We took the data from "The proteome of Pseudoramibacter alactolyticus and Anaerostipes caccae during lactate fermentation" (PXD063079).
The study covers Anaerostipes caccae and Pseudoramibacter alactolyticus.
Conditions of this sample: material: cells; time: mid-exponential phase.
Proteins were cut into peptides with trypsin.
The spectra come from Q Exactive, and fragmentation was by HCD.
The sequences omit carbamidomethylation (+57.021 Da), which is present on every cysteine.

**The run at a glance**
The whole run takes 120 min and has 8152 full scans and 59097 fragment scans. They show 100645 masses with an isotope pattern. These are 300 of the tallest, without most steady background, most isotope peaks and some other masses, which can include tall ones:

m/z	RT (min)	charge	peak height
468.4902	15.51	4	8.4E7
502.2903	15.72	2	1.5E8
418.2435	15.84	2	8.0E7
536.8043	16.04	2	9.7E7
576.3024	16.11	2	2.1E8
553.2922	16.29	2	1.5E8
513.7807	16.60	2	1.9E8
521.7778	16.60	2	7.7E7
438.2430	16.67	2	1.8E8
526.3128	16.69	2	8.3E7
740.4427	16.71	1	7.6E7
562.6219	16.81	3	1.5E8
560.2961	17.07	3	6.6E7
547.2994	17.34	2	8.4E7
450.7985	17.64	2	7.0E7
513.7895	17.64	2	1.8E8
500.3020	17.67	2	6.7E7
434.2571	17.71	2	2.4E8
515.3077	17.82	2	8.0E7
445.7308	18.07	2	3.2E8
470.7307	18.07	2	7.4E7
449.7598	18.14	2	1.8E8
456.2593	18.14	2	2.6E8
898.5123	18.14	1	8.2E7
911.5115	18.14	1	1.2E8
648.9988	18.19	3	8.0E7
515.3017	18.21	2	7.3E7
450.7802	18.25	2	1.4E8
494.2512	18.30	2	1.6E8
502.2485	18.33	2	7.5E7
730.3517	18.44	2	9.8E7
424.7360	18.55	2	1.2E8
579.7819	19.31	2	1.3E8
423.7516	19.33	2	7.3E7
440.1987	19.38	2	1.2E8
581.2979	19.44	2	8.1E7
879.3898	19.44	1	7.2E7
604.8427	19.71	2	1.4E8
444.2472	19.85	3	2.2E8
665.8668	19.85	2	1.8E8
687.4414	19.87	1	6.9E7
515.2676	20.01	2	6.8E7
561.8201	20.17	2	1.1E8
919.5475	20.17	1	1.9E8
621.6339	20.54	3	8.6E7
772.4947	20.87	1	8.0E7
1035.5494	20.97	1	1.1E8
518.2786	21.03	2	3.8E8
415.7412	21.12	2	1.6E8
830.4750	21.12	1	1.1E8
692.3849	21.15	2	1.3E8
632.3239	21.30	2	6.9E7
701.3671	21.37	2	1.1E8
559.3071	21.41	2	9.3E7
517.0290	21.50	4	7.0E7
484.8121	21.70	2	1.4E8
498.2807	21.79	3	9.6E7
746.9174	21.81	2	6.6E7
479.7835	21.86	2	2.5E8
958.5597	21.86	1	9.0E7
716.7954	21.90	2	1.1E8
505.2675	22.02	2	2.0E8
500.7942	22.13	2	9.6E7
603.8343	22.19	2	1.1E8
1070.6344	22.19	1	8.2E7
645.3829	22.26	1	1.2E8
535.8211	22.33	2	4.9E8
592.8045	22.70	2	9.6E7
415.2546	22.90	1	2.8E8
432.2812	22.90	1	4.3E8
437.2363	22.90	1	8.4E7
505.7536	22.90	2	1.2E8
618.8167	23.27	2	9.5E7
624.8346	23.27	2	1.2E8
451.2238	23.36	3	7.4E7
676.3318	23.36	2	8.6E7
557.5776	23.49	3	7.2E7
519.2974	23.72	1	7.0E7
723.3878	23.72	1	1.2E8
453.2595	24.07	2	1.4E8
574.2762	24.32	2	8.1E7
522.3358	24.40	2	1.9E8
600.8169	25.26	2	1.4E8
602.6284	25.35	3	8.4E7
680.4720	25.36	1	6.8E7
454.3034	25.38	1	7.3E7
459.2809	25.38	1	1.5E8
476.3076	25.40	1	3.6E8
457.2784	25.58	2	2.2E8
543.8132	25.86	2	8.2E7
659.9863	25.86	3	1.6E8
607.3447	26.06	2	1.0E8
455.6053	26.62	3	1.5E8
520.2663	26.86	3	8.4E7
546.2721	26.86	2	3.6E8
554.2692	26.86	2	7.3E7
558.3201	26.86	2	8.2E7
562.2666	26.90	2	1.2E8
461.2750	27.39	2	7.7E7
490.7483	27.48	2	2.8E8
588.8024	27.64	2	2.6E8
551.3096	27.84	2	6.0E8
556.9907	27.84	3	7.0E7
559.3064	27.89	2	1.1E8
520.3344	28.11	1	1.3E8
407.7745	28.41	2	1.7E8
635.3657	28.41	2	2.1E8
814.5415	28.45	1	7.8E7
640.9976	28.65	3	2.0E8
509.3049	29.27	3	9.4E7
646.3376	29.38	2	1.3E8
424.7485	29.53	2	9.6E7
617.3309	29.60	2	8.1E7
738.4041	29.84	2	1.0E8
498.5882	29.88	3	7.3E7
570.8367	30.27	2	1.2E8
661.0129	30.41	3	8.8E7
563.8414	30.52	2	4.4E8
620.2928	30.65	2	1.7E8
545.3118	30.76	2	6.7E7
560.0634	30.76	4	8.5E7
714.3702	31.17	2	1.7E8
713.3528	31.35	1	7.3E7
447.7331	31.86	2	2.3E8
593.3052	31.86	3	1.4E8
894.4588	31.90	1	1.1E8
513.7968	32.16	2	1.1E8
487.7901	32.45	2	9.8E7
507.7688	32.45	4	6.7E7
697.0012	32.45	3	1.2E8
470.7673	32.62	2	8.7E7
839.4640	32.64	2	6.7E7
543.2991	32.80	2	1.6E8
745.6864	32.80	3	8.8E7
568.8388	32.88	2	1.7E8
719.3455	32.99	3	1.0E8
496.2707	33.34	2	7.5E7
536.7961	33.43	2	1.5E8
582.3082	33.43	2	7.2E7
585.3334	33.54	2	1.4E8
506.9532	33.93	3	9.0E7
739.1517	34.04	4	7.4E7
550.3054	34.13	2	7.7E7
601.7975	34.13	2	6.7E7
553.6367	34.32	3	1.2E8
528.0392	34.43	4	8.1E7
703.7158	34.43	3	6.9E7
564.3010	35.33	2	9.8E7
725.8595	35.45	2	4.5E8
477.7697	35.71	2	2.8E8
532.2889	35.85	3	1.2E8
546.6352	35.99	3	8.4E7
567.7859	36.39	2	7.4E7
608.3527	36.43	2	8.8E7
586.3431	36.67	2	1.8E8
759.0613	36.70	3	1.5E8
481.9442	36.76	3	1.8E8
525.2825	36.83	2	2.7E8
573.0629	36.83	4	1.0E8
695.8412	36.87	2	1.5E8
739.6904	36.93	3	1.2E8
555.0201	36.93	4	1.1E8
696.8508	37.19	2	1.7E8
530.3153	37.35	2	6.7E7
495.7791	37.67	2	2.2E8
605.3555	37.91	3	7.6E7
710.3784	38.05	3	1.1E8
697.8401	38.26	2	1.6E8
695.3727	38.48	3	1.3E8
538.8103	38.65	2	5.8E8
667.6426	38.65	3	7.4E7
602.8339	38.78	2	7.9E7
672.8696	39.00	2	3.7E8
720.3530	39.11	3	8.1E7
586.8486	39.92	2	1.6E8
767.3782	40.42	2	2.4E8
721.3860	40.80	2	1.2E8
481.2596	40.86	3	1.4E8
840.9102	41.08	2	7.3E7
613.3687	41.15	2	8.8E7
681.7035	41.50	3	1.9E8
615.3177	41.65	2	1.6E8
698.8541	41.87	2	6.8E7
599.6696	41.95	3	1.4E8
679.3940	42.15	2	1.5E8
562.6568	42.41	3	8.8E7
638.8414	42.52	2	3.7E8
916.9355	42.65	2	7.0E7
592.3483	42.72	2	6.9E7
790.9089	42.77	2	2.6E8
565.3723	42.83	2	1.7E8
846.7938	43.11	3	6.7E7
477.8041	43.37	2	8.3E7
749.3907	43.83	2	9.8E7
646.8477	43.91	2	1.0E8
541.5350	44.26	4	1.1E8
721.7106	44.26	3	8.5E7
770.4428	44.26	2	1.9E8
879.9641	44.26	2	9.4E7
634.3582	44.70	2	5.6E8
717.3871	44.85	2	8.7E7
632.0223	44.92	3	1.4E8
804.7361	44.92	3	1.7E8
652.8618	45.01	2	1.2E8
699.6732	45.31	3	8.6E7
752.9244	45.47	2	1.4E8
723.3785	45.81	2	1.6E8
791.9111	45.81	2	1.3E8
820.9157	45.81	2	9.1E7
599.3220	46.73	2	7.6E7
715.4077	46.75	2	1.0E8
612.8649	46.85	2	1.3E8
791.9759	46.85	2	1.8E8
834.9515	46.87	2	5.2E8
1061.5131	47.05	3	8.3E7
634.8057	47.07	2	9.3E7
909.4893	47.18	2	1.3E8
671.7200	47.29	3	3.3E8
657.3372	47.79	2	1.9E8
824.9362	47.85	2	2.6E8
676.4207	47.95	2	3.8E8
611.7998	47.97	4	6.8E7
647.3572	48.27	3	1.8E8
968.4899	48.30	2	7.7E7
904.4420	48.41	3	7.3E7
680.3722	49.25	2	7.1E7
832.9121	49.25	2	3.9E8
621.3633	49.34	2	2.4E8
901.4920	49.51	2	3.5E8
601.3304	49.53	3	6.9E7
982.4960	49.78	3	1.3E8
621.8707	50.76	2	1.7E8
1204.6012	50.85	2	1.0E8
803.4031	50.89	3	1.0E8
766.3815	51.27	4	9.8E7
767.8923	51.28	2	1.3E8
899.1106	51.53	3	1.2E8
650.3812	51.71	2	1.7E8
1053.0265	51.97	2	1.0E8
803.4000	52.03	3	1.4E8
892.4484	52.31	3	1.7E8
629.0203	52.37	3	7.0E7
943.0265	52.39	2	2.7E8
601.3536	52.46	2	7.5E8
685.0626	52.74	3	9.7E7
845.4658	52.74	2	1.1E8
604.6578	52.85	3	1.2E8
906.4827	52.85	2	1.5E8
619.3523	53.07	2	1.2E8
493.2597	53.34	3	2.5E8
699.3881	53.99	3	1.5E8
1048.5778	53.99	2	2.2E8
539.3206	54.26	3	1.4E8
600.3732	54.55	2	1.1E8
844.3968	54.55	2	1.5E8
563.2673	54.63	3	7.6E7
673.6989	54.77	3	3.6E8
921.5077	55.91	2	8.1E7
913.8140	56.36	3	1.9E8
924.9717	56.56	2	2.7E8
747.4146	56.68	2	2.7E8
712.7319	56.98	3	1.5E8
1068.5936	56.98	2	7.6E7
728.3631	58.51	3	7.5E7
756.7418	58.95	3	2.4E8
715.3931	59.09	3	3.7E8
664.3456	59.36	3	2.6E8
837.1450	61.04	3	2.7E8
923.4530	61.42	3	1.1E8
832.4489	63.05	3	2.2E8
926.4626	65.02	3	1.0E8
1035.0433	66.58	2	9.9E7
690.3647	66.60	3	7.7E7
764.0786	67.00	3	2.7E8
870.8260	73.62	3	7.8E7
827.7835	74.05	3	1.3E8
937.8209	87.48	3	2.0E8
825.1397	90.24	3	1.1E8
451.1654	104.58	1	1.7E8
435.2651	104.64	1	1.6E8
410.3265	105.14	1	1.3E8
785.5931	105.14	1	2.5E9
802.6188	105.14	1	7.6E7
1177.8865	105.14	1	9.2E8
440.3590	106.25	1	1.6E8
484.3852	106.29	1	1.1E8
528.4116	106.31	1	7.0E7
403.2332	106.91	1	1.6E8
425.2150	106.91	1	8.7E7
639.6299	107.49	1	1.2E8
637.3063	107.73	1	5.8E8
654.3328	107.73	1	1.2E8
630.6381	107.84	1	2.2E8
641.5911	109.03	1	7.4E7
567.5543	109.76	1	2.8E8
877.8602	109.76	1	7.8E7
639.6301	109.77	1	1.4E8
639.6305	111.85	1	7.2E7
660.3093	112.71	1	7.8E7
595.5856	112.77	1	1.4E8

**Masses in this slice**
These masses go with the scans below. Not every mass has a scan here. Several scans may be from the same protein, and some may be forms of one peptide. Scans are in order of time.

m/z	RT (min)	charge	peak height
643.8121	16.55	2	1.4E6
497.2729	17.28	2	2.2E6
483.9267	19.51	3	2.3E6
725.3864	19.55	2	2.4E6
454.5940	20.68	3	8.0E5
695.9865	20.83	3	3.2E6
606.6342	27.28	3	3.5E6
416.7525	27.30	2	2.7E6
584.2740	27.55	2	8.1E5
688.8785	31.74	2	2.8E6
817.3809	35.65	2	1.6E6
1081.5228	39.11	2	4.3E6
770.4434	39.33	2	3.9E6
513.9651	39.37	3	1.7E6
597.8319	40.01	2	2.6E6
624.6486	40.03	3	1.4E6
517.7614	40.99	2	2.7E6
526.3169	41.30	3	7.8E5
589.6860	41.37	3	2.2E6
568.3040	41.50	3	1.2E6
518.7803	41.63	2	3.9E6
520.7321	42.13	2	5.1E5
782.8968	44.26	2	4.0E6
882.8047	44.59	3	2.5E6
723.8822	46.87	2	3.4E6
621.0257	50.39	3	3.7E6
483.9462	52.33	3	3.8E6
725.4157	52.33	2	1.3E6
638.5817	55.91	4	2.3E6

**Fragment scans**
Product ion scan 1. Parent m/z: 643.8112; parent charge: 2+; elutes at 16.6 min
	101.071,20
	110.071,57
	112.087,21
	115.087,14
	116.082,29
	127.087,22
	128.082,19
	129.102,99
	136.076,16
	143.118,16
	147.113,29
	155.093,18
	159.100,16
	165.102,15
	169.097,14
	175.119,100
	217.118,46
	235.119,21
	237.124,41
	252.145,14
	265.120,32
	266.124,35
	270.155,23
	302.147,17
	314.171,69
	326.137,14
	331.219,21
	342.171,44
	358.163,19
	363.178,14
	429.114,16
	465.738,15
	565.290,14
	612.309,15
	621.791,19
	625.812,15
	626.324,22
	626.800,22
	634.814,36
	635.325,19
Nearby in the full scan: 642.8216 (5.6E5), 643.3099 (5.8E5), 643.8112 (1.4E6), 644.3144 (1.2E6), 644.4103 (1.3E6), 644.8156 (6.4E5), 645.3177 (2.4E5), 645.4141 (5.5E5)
Proposed peptides: unassigned

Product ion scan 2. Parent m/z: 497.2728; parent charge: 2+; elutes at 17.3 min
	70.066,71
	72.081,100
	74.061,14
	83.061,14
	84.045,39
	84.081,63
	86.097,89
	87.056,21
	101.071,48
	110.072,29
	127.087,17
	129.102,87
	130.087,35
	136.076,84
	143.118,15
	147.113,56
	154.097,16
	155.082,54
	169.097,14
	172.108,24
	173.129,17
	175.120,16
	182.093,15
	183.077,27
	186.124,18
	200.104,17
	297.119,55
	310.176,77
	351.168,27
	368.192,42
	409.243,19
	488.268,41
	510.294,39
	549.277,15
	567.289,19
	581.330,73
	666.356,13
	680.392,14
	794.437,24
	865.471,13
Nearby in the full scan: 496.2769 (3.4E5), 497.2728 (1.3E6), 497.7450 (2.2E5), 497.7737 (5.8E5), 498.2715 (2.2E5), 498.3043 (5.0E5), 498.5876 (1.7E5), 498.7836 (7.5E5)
Proposed peptides: {"QANVATVYK": 0.99}
Annotation: y1 147.113; y2 310.176; y3 409.243; y4 510.294; y5 581.330; y6 680.392; y7 794.437; y8 865.471; b2 200.104; y1-H2O 129.102; y1-NH3 130.087; b2-H2O 182.093; b2-NH3 183.077; b3-NH3 297.119; b6-H2O 567.289; b7-H2O 666.356; a1 101.071; a2 172.108; prec-H2O++ 488.268; Imm-V 72.081; Imm-T 74.061; Imm-Q-NH3 84.045; Imm-K-NH3 84.081; Imm-N 87.056; Imm-Y 136.076

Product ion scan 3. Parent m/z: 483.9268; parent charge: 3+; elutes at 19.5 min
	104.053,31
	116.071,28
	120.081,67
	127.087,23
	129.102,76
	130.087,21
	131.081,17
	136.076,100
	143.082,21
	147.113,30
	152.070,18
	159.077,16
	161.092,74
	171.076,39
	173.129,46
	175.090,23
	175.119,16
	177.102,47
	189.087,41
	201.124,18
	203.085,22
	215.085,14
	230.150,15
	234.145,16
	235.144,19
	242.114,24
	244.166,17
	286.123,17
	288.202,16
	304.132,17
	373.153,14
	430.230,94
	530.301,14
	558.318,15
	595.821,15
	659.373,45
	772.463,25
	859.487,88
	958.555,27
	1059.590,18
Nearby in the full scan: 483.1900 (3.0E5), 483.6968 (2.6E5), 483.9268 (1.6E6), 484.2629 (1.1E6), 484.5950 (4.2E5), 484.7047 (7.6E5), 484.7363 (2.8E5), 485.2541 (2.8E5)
Proposed peptides: {"TSAMTVSITKPGEK": 0.99}
Annotation: y1 147.113; y4 430.230; y5 558.318; y6 659.373; y7 772.463; y8 859.487; y9 958.555; y10 1059.590; y10++ 530.301; y11++ 595.821; b2 189.087; y1-H2O 129.102; y1-NH3 130.087; b2-H2O 171.076; b3-H2O 242.114; b4-H2O 373.153; a2 161.092; internal SA-CO 131.081; internal SA 159.077; internal TV-CO 173.129; internal AM-CO 175.090; internal TV 201.124; internal AM 203.085; internal TK 230.150; internal AMT-H2O 286.123; internal AMT 304.132; Imm-M 104.053

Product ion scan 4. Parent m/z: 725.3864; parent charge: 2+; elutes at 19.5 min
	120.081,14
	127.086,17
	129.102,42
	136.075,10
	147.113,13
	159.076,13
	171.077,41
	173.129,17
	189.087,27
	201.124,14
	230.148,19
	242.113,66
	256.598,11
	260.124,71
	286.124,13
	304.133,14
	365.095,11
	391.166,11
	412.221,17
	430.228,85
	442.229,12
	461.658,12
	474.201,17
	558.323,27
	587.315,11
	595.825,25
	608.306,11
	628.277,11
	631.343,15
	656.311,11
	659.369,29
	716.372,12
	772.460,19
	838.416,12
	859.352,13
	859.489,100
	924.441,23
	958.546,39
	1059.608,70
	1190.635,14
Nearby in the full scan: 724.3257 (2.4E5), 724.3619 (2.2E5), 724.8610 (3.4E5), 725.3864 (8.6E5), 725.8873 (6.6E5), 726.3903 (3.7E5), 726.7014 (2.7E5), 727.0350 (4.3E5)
Same neutral mass as scan 3, in a different charge state and at about the same time. The peaks in common include that scan's y4, y5, y6, y7, y8, y9, y10 and y11++.
Proposed peptides: {"TSAMTVSITKPGEK": 0.99}
Annotation: y1 147.113; y4 430.228; y5 558.323; y6 659.369; y7 772.460; y8 859.489; y9 958.546; y10 1059.608; y11 1190.635; y11++ 595.825; y12++ 631.343; b2 189.087; b3 260.124; b4 391.166; y1-H2O 129.102; y4-H2O 412.221; y11-NH3++ 587.315; b2-H2O 171.077; b3-H2O 242.113; b5-H2O 474.201; prec-H2O++ 716.372; internal SA 159.076; internal TV-CO 173.129; internal TV 201.124; internal TK 230.148; internal AMT-H2O 286.124; internal AMT 304.133

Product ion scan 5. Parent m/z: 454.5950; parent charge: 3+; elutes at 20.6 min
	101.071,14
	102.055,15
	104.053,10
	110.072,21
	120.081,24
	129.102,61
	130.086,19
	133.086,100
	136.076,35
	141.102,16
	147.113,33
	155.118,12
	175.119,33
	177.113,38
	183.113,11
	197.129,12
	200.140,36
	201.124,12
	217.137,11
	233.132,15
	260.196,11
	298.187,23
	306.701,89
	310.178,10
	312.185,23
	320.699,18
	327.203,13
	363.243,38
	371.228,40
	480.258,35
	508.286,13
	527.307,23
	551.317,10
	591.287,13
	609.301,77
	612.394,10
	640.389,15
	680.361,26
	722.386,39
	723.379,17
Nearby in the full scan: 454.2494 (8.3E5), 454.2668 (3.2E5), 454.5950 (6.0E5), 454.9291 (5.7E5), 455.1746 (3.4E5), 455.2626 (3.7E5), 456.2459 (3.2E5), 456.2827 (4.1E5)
Proposed peptides: {"RKQNIIESAFR": 0.99}
Annotation: y1 175.119; y4 480.258; y5 609.301; y6 722.386; b4 527.307; b5 640.389; b5++ 320.699; y5-H2O 591.287; b5-NH3++ 312.185; a5 612.394; Imm-Q 101.071; Imm-E 102.055; Imm-F 120.081

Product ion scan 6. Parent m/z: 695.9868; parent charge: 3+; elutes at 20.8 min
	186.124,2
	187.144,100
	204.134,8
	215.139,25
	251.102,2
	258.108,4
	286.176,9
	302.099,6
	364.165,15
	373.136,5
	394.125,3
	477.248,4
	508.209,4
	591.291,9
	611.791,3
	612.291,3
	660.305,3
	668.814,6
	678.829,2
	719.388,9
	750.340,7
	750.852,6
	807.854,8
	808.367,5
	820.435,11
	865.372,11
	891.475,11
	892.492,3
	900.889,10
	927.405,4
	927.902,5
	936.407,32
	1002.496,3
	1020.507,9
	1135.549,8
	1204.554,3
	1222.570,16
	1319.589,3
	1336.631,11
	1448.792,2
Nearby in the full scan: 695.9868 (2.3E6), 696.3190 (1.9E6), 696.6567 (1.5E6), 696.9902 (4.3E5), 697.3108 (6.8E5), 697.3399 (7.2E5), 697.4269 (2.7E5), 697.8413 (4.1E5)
Proposed peptides: {"TIAADDYNSDEATKNLCGK": 0.99}
Annotation: y2 204.134; y3 364.165; y4 477.248; y5 591.291; y6 719.388; y7 820.435; y8 891.475; y9 1020.507; y10 1135.549; y11 1222.570; y11++ 611.791; y12 1336.631; y12++ 668.814; y14++ 807.854; y15++ 865.372; y16++ 900.889; y17++ 936.407; b2 215.139; b3 286.176; b7 750.340; y2-H2O 186.124; y9-H2O 1002.496; y11-H2O 1204.554; y12-NH3 1319.589; y12-NH3++ 660.305; y17-H2O++ 927.405; y17-NH3++ 927.902; a2 187.144; internal AAD 258.108; internal ADD 302.099; internal AADD 373.136; internal DDY 394.125; y11++ iso1 612.291

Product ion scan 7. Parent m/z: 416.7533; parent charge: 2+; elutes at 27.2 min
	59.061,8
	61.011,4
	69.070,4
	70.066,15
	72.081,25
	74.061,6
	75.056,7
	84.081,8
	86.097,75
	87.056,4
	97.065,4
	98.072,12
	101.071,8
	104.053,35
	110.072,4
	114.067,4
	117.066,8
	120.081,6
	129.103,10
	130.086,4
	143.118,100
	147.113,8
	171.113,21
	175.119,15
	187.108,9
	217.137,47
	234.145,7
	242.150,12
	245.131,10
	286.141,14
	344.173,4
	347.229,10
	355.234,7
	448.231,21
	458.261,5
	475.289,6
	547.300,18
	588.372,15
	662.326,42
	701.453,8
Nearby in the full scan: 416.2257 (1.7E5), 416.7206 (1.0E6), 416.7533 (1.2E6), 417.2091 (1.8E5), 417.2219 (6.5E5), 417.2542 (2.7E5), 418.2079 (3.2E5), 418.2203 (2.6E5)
Proposed peptides: {"MLIQLSK": 0.99}
Annotation: y1 147.113; y2 234.145; y3 347.229; y4 475.289; y5 588.372; y6 701.453; b2 245.131; y1-H2O 129.103; y1-NH3 130.086; y4-NH3 458.261; a2 217.137; internal LIQ 355.234; Imm-K-NH3 84.081; Imm-L/I 86.097; Imm-Q 101.071; Imm-M 104.053
Apparently also in the isolation window: GLDVSWR, 2+, precursor 416.72. Ions: b2 171.113; y1 175.119; b3 286.141; y3 448.231; y4 547.300; y5 662.326

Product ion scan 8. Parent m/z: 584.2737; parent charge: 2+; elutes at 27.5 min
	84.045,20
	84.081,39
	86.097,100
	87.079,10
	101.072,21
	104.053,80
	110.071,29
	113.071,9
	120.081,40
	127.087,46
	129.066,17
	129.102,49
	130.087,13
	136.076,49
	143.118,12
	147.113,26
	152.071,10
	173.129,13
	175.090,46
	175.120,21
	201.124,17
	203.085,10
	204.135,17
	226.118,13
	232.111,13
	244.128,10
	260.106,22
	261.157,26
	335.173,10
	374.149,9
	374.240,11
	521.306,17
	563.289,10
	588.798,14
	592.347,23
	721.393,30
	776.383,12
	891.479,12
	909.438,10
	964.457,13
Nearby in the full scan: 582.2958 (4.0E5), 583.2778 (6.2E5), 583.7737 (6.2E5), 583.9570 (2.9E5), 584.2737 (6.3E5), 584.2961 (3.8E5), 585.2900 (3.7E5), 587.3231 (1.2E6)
Proposed peptides: {"AMGMNVEVMGK via the M+1 peak": 0.99}
Annotation: y1 147.113; y2 204.135; y3 335.173; y5 563.289; y7 776.383; y9 964.457; b2 203.085; b3 260.106; y1-H2O 129.102; y1-NH3 130.087; a2 175.090; a3 232.111; Imm-E-H2O 84.045; Imm-K-NH3 84.081; Imm-M 104.053

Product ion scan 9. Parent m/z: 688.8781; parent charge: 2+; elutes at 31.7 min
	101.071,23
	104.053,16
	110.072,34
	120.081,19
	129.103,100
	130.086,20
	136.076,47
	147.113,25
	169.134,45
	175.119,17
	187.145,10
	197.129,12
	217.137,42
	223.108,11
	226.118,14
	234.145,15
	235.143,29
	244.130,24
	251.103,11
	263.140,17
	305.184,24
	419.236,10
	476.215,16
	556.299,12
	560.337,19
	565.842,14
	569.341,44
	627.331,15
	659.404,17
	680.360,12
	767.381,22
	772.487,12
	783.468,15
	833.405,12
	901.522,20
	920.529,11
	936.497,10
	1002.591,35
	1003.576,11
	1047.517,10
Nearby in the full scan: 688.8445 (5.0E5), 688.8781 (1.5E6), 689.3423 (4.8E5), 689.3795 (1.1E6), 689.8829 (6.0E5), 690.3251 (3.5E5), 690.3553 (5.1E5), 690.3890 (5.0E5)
Proposed peptides: {"IAQQLYEGVDIK": 0.60, "KTADGQTLLDVSK via the M+1 peak": 0.10}
Different peptides fit this precursor.
Annotation for the leading candidate: y1 147.113; y8 936.497; y1-H2O 129.103; y1-NH3 130.086; y9-NH3 1047.517; prec-NH3++ 680.360; Imm-Q 101.071; Imm-Y 136.076

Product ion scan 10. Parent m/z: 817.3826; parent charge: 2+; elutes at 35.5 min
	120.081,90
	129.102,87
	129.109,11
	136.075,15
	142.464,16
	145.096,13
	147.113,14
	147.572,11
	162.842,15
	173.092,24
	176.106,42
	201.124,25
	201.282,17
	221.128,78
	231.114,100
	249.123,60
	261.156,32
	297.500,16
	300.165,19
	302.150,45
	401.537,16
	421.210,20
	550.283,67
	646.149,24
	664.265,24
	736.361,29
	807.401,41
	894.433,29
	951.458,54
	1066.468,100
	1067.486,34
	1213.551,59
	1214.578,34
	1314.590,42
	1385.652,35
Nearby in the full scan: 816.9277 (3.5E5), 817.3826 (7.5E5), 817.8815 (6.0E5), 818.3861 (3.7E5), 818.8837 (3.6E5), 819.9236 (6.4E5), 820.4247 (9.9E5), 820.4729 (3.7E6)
Proposed peptides: {"FTATFDGSAWSTTKN": 0.99}
Annotation: y2 261.156; y5 550.283; y6 736.361; y7 807.401; y8 894.433; y9 951.458; y10 1066.468; y11 1213.551; y12 1314.590; y13 1385.652; b2 249.123; b4 421.210; b2-H2O 231.114; b3-H2O 302.150; a2 221.128; internal TA-CO 145.096; internal TA 173.092; Imm-F 120.081

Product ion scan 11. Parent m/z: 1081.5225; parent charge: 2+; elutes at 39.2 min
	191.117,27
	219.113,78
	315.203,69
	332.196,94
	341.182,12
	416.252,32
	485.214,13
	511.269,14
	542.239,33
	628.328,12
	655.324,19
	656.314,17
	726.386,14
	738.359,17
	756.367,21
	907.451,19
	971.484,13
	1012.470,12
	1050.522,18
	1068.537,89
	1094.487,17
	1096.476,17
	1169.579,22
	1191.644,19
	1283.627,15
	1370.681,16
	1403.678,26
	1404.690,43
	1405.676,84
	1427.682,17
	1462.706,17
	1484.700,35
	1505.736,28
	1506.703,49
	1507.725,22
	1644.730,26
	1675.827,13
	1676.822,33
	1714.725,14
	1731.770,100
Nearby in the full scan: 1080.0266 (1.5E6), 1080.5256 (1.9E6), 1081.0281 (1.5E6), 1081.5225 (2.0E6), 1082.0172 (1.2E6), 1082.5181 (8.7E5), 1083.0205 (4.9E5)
Proposed peptides: {"AFLVSCGGSNTPSGTFYTPAK": 0.99}
Annotation: y3 315.203; y4 416.252; y6 726.386; y9 971.484; y10 1068.537; y11 1169.579; y12 1283.627; y14 1427.682; y15 1484.700; y16 1644.730; y17 1731.770; b2 219.113; b3 332.196; b11 1094.487; y10-H2O 1050.522; y17-NH3 1714.725; a2 191.117
Apparently also in the isolation window: AFEHGITPIVCCGETLAQR, 2+, precursor 1080.03. Ions: b4 485.214; b5 542.239; b6 655.324; b7 756.367; y12 1403.678

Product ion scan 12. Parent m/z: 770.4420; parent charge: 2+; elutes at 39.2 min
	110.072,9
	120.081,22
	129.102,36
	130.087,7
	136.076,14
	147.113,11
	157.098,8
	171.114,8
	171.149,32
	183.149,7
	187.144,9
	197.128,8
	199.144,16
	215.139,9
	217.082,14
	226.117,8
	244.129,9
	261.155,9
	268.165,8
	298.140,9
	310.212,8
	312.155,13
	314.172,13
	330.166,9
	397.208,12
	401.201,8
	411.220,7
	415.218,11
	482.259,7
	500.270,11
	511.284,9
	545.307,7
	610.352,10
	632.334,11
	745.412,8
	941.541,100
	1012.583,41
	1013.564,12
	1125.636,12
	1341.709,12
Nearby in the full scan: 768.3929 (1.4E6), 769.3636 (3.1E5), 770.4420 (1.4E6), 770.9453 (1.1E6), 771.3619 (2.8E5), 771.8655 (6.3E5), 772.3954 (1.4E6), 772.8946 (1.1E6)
Proposed peptides: {"VVDTLAPVISNVANK": 0.99}
Annotation: y1 147.113; y2 261.155; y5 545.307; y6 632.334; y7 745.412; y9 941.541; y10 1012.583; b2 199.144; b3 314.172; b4 415.218; y1-H2O 129.102; y1-NH3 130.087; y2-NH3 244.129; b4-H2O 397.208; a2 171.149; internal VA 171.114; internal TL-CO 187.144; internal PV 197.128; internal TL 215.139; internal DT 217.082; internal APV 268.165; internal PVI 310.212; internal DTL-H2O 312.155; internal DTL 330.166; internal DTLA 401.201; internal PVISN 511.284; internal PVISNV 610.352

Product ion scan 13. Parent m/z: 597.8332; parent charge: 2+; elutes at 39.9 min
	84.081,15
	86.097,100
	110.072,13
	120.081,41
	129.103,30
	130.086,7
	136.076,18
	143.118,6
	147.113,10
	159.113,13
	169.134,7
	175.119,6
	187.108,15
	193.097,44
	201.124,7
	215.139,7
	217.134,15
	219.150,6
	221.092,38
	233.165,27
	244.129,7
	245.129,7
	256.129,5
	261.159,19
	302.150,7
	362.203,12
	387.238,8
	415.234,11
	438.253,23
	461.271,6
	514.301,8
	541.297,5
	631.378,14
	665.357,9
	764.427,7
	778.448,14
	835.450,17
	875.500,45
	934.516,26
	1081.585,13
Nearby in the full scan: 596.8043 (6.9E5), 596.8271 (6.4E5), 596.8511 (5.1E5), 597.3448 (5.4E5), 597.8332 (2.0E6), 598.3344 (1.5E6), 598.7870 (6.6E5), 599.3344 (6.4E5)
Proposed peptides: {"GYVPFGLVTNK": 0.99}
Annotation: y1 147.113; y2 261.159; y3 362.203; y4 461.271; y6 631.378; y7 778.448; y8 875.500; y8++ 438.253; b2 221.092; y1-H2O 129.103; y1-NH3 130.086; y2-NH3 244.129; b3-H2O 302.150; a2 193.097; internal VT 201.124; internal PF-CO 217.134; internal PF 245.129; internal PFGL 415.234; internal PFGLV 514.301; Imm-K-NH3 84.081; Imm-L/I 86.097; Imm-F 120.081; Imm-Y 136.076

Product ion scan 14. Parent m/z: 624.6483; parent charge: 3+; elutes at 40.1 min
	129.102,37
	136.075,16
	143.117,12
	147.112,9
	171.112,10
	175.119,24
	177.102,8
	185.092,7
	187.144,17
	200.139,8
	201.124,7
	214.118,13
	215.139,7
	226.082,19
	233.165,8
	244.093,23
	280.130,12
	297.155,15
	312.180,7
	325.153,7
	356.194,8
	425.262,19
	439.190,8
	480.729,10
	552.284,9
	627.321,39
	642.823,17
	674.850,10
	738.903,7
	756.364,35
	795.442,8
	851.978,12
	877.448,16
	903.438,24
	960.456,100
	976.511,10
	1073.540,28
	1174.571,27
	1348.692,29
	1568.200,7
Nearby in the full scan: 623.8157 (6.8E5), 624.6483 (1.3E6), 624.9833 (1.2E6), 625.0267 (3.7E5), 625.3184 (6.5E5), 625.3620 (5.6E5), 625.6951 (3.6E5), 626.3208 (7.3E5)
Proposed peptides: {"ENVNLQTLGFESDIHR": 0.99}
Annotation: y1 175.119; y2 312.180; y3 425.262; y5 627.321; y6 756.364; y7 903.438; y8 960.456; y8++ 480.729; y9 1073.540; b2 244.093; y11-H2O++ 642.823; b2-H2O 226.082; b3-H2O 325.153; b4-H2O 439.190; b5-H2O 552.284; internal LG-CO 143.117; internal LG 171.112; internal TL-CO 187.144; internal NV 214.118; internal TL 215.139; internal NLQ 356.194

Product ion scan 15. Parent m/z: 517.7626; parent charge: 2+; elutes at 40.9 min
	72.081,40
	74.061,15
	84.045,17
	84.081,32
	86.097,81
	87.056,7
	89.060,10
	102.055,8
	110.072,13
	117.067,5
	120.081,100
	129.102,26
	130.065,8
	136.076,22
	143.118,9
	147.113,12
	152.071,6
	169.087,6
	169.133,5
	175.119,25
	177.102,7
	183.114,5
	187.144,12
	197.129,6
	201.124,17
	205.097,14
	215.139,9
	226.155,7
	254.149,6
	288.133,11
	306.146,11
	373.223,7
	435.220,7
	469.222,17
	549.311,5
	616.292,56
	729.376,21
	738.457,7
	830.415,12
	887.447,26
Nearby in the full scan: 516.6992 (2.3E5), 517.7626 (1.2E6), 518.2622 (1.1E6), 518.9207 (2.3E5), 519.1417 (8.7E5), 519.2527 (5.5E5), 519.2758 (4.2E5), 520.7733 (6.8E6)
Proposed peptides: {"FGTLFMYR": 0.99}
Annotation: y1 175.119; y3 469.222; y4 616.292; y5 729.376; y6 830.415; y7 887.447; b2 205.097; b3 306.146; y7-H2O++ 435.220; b3-H2O 288.133; a2 177.102; internal TL-CO 187.144; internal TL-H2O 197.129; internal TL 215.139; Imm-T 74.061; Imm-L/I 86.097; Imm-F 120.081; Imm-Y 136.076

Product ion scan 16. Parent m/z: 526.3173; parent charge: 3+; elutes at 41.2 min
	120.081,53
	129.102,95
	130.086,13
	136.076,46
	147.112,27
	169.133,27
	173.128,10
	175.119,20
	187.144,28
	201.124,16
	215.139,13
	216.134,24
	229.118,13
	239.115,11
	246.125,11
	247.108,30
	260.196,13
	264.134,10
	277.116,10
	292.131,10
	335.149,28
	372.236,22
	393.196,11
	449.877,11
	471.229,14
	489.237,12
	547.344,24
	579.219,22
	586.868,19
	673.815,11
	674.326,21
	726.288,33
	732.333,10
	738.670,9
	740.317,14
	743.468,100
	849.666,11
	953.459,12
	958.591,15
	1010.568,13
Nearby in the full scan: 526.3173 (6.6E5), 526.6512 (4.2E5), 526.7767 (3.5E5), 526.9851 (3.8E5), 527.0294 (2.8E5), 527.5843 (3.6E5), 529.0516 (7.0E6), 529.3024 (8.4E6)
Proposed peptides: {"QYLTLSKPVSSLLK": 0.99}
Annotation: y1 147.112; y2 260.196; y3++ 187.144; y5 547.344; y7 743.468; y7++ 372.236; y9 958.591; y11++ 586.868; b2 292.131; y1-H2O 129.102; y1-NH3 130.086; b4-NH3 489.237; a2 264.134; Imm-Y 136.076

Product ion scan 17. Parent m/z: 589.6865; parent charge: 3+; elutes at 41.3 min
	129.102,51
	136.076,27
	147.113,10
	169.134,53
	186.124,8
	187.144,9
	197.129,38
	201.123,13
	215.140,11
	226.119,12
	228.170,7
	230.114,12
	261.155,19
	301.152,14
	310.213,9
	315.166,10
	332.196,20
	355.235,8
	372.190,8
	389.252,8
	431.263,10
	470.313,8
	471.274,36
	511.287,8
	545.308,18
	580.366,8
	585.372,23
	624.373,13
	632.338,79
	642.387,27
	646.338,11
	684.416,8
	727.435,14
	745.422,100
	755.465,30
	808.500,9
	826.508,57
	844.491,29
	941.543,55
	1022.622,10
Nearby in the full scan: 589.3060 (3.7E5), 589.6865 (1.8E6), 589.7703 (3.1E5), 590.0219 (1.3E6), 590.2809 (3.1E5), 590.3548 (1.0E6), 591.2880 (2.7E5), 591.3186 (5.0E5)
Compared with scan 12, the neutral mass is about 227.17 Da heavier. The peaks in common include that scan's y1, y2, y5, y6, y7 and y9. Moved by the same mass: scan 12's b4 to 642.387 (b6 here).
Proposed peptides: {"VKVVDTLAPVISNVANK": 0.99}
Annotation: y1 147.113; y2 261.155; y3 332.196; y4 431.263; y5 545.308; y6 632.338; y7 745.422; y8 844.491; y9 941.543; y9++ 471.274; b2 228.170; b6 642.387; b7 755.465; b8 826.508; b10 1022.622; y1-H2O 129.102; y3-NH3 315.166; b3-NH3 310.213; b6-H2O 624.373; b8-H2O 808.500; internal PV-CO 169.134; internal TL-CO 187.144; internal PV 197.129; internal IS 201.123; internal TL 215.140; internal SNV 301.152; internal SNVA 372.190; internal PVISN 511.287

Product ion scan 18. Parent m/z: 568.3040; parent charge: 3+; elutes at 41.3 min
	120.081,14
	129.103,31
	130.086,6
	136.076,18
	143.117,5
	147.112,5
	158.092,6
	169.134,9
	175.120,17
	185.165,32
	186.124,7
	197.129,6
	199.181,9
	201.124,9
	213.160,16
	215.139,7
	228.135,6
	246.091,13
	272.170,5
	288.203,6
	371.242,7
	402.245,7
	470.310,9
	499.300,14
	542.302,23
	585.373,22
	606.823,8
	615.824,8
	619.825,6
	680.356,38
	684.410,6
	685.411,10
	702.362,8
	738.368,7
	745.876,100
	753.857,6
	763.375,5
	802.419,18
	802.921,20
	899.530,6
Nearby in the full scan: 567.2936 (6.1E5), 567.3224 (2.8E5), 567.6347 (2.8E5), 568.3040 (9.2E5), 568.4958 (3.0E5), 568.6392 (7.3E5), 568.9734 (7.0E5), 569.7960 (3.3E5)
Proposed peptides: {"VLMFEGLEREPNIR": 0.99}
Annotation: y1 175.120; y2 288.203; y3 402.245; y4 499.300; y9++ 542.302; y10++ 606.823; y11++ 680.356; y12++ 745.876; y13++ 802.419; b2 213.160; y1-NH3 158.092; a2 185.165; internal NI 228.135; Imm-F 120.081; y13++ iso1 802.921

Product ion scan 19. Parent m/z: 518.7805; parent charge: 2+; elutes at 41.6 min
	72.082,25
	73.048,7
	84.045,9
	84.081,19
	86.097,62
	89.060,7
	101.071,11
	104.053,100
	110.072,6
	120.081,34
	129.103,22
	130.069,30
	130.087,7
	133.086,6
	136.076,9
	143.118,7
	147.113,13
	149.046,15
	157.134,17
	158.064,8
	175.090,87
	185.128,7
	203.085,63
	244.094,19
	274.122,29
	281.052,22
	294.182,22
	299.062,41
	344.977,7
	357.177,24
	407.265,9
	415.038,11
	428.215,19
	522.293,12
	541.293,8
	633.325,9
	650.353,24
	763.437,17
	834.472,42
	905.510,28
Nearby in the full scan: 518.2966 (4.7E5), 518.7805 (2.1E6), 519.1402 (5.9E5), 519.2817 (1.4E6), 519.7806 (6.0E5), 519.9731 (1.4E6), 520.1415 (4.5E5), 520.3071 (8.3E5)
Proposed peptides: {"MAAIQDIFK": 0.99}
Annotation: y1 147.113; y2 294.182; y3 407.265; y4 522.293; y5 650.353; y6 763.437; y7 834.472; y8 905.510; b2 203.085; b3 274.122; y1-H2O 129.103; y1-NH3 130.087; y5-NH3 633.325; a2 175.090; internal AI-CO 157.134; internal AI 185.128; internal QD 244.094; internal IQD 357.177; internal AIQD 428.215; Imm-Q-NH3 84.045; Imm-K-NH3 84.081; Imm-L/I 86.097; Imm-Q 101.071; Imm-M 104.053; Imm-F 120.081

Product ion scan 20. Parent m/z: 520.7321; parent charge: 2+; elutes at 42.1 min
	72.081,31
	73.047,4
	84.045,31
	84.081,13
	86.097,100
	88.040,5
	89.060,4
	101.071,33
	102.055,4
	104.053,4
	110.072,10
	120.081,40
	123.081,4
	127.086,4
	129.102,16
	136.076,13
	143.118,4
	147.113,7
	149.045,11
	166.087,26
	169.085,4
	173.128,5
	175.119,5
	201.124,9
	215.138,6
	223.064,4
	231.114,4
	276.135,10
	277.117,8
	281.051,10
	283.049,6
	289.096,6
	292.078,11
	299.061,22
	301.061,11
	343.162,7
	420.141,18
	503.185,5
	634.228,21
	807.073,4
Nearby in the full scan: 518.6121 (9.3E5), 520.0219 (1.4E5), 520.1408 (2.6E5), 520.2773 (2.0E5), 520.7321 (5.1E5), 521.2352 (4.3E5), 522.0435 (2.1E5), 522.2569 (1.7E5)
Proposed peptides: {"MCQVDIQF": 0.45}
Annotation: y1 166.087; b2 292.078; b3 420.141; b5 634.228; y2-H2O 276.135; y2-NH3 277.117; internal CQ 289.096; internal QVD 343.162; Imm-V 72.081; Imm-Q-NH3 84.045; Imm-L/I 86.097; Imm-D 88.040; Imm-Q 101.071; Imm-M 104.053; Imm-F 120.081

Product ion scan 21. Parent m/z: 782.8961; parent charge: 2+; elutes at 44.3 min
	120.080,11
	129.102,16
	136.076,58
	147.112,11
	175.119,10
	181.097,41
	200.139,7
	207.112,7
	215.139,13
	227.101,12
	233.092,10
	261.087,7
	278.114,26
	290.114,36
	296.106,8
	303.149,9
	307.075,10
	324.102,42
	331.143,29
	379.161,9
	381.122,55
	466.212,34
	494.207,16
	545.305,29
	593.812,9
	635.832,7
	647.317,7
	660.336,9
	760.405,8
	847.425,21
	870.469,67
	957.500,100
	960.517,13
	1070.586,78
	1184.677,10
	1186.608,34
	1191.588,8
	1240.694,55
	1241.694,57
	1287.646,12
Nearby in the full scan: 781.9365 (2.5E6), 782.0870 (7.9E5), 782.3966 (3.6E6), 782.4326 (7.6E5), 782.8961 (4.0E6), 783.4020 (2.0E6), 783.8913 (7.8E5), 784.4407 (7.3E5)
Proposed peptides: {"YCGIISPIDIAGER via the M+1 peak": 0.99}
Annotation: y1 175.119; y5 545.305; y6 660.336; y8 870.469; y9 957.500; y10 1070.586; y12 1240.694; b2 324.102; b3 381.122; b4 494.207; a2 296.106; a4 466.212; internal CGI 331.143; Imm-Y 136.076; y12 iso1 1241.694

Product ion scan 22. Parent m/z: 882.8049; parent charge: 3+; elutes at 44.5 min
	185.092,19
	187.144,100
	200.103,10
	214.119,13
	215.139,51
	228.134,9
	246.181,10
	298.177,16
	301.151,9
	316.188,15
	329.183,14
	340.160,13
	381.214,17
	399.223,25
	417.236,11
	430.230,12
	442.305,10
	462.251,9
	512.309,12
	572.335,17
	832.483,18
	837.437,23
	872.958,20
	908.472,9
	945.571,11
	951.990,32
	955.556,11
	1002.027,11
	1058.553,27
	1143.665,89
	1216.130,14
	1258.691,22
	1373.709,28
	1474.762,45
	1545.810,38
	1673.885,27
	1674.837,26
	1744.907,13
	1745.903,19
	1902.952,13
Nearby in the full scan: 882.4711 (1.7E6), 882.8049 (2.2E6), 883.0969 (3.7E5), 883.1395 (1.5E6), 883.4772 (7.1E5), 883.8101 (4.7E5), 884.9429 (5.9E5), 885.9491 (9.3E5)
Proposed peptides: {"TITTLNVSAAGAATDDPTIEKLSEVK via the M+1 peak": 0.99}
Annotation: y2 246.181; y4 462.251; y7 832.483; y8 945.571; y10 1143.665; y10++ 572.335; y11 1258.691; y12 1373.709; y13 1474.762; y14 1545.810; y16 1673.885; y16++ 837.437; y17 1744.907; y17++ 872.958; y18++ 908.472; y19 1902.952; y19++ 951.990; y21++ 1058.553; y24++ 1216.130; b2 215.139; b3 316.188; b4 417.236; b3-H2O 298.177; b4-H2O 399.223; b5-H2O 512.309; a2 187.144; internal AAG 200.103; internal NV 214.119; internal LN 228.134; internal NVS 301.151; internal TLN 329.183; internal TTLN 430.230; y17 iso1 1745.903

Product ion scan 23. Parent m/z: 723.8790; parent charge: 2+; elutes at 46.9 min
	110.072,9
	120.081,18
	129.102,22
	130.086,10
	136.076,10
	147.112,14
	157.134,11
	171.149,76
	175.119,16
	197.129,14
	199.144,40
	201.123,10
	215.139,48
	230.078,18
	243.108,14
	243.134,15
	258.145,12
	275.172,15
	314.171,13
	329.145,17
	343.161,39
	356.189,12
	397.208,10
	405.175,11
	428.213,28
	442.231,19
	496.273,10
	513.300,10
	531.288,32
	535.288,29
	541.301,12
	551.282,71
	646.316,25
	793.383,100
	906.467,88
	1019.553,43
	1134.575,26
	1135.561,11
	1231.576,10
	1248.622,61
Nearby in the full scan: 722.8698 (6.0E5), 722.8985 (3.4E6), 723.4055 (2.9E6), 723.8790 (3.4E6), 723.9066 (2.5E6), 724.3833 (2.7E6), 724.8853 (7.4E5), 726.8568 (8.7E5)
Proposed peptides: {"VVNDLIFDELNR": 0.90}
Annotation: y1 175.119; y4 531.288; y5 646.316; y6 793.383; y7 906.467; y8 1019.553; y9 1134.575; y10 1248.622; b2 199.144; b4 428.213; b5 541.301; a2 171.149; a5 513.300; internal EL-CO 215.139; internal ND 230.078; internal EL 243.134; internal VND 329.145; internal NDL 343.161; internal VNDL 442.231; Imm-F 120.081

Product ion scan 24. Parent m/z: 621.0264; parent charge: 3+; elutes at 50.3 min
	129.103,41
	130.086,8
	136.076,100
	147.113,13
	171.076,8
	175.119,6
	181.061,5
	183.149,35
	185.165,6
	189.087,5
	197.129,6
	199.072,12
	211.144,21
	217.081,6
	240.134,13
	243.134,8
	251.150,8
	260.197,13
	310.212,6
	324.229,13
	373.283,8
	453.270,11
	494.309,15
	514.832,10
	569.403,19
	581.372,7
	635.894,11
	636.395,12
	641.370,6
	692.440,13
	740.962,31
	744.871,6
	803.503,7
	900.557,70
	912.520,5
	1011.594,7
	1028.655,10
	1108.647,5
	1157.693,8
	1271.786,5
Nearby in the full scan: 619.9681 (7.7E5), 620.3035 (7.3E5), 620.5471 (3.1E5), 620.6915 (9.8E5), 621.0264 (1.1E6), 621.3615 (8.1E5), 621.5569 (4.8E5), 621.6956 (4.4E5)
Proposed peptides: {"ESYPILEKPSFPVILK via the M+1 peak": 0.99}
Annotation: y1 147.113; y2 260.197; y3 373.283; y5 569.403; y7 803.503; y8 900.557; y9 1028.655; y9++ 514.832; y10 1157.693; y11++ 635.894; y12++ 692.440; y13++ 740.962; y13+++ 494.309; b2 217.081; y1-H2O 129.103; y1-NH3 130.086; b2-H2O 199.072; a2 189.087; internal PI-CO 183.149; internal PV 197.129; internal PI 211.144; internal LE 243.134; internal PVI 310.212; internal PIL 324.229; internal PILE 453.270; internal PSFPVI 641.370; Imm-Y 136.076; y11++ iso1 636.395

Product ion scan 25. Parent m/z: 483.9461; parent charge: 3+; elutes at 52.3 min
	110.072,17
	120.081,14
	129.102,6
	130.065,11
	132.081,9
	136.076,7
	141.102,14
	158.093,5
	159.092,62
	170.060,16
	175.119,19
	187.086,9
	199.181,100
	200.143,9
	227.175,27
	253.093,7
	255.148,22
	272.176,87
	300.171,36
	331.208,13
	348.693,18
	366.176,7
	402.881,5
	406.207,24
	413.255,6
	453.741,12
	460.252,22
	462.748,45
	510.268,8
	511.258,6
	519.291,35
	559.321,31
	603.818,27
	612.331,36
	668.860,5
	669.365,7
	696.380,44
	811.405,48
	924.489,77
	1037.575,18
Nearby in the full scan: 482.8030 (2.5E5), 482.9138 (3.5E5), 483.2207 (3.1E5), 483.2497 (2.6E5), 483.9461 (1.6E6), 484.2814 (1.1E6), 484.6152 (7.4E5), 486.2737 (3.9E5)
Proposed peptides: {"LLWILDHVEGVR": 0.99}
Annotation: y1 175.119; y3 331.208; y4 460.252; y5 559.321; y6 696.380; y6++ 348.693; y7 811.405; y7++ 406.207; y8 924.489; y8++ 462.748; y9 1037.575; y9++ 519.291; y10++ 612.331; b2 227.175; b3 413.255; y1-NH3 158.093; y8-H2O++ 453.741; y10-NH3++ 603.818; a2 199.181; internal DH 253.093; internal LW-CO 272.176; internal LW 300.171; internal LDH 366.176; Imm-H 110.072; Imm-W 159.092

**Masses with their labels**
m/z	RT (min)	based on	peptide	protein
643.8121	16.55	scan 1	unlabelled	-
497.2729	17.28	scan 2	QANVATVYK	ErfK/YbiS/YcfS/YnhG (B0MC68)
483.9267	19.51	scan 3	TSAMTVSITKPGEK	ErfK/YbiS/YcfS/YnhG (B0MC68)
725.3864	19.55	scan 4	TSAMTVSITKPGEK	ErfK/YbiS/YcfS/YnhG (B0MC68)
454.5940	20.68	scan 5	RKQNIIESAFR	codY
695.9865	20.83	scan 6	TIAADDYNSDEATKNLCGK	Prepilin-type cleavage/methylation N-terminal domain protein (B0MCK7)
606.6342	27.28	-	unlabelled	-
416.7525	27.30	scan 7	MLIQLSK	ACR, COG1399 (B0M9W9)
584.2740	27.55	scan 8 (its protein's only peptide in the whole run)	AMGMNVEVMGK via the M+1 peak	Oxidoreductase DRL-like catalytic domain-containing protein (B0MHR8) (rests on one peptide)
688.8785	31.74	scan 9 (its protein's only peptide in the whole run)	IAQQLYEGVDIK (uncertain)	topA, if the peptide is right (rests on one peptide)
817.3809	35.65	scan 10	FTATFDGSAWSTTKN	Prepilin-type cleavage/methylation N-terminal domain protein (B0MCK7)
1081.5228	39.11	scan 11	AFLVSCGGSNTPSGTFYTPAK	ErfK/YbiS/YcfS/YnhG (B0MC68)
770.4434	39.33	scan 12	VVDTLAPVISNVANK	ErfK/YbiS/YcfS/YnhG (B0MC68)
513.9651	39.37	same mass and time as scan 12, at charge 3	VVDTLAPVISNVANK	ErfK/YbiS/YcfS/YnhG (B0MC68)
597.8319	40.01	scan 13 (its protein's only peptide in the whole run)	GYVPFGLVTNK	Oxidoreductase DRL-like catalytic domain-containing protein (B0MHR8) (rests on one peptide)
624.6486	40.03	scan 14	ENVNLQTLGFESDIHR	codY
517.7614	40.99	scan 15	FGTLFMYR	codY
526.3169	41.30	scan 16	QYLTLSKPVSSLLK	Uncharacterized protein (B0M962)
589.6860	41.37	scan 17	VKVVDTLAPVISNVANK	ErfK/YbiS/YcfS/YnhG (B0MC68)
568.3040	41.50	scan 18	VLMFEGLEREPNIR	Uncharacterized protein (B0M962)
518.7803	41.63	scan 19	MAAIQDIFK	ACR, COG1399 (B0M9W9)
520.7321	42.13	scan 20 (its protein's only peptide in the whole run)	MCQVDIQF (only a guess)	nicotinamidase (B0MGM3), if the peptide is right (rests on one peptide)
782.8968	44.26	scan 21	YCGIISPIDIAGER via the M+1 peak	codY
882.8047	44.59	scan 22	TITTLNVSAAGAATDDPTIEKLSEVK via the M+1 peak	Prepilin-type cleavage/methylation N-terminal domain protein (B0MCK7)
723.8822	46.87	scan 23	VVNDLIFDELNR	codY
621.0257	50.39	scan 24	ESYPILEKPSFPVILK via the M+1 peak	ACR, COG1399 (B0M9W9)
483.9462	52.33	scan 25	LLWILDHVEGVR	glpK
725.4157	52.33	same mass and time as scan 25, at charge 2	LLWILDHVEGVR	glpK
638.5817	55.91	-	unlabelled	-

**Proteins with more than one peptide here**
- Scans 2, 3, 4, 11, 12 and 17: 5 peptides of ErfK/YbiS/YcfS/YnhG (ANACAC_01159, B0MC68, Anaerostipes caccae). These scans cover residues 48-56, 67-87, 290-306 and 330-343 of its 499 residues.
- Scans 5, 14, 15, 21 and 23: 5 peptides of Global transcriptional regulator CodY (codY, B0MDM0, Anaerostipes caccae). These scans cover residues 90-127, 164-174 and 241-252 of its 256 residues.
- Scans 6, 10 and 22: 3 peptides of Prepilin-type cleavage/methylation N-terminal domain protein (ANACAC_01298, B0MCK7, Anaerostipes caccae). These scans cover residues 67-111 and 138-152 of its 152 residues.
- Scans 7, 19 and 24: 3 peptides of ACR, COG1399 (ANACAC_00342, B0M9W9, Anaerostipes caccae). These scans cover residues 1-7, 32-47 and 159-167 of its 172 residues.
- Scans 8 and 13: 2 peptides of Oxidoreductase DRL-like catalytic domain-containing protein (ANACAC_03030, B0MHR8, Anaerostipes caccae). These scans cover residues 175-185 and 387-397 of its 439 residues.
- Scans 16 and 18: 2 peptides of Uncharacterized protein (ANACAC_00089, B0M962, Anaerostipes caccae). These scans cover residues 47-60 and 183-196 of its 213 residues.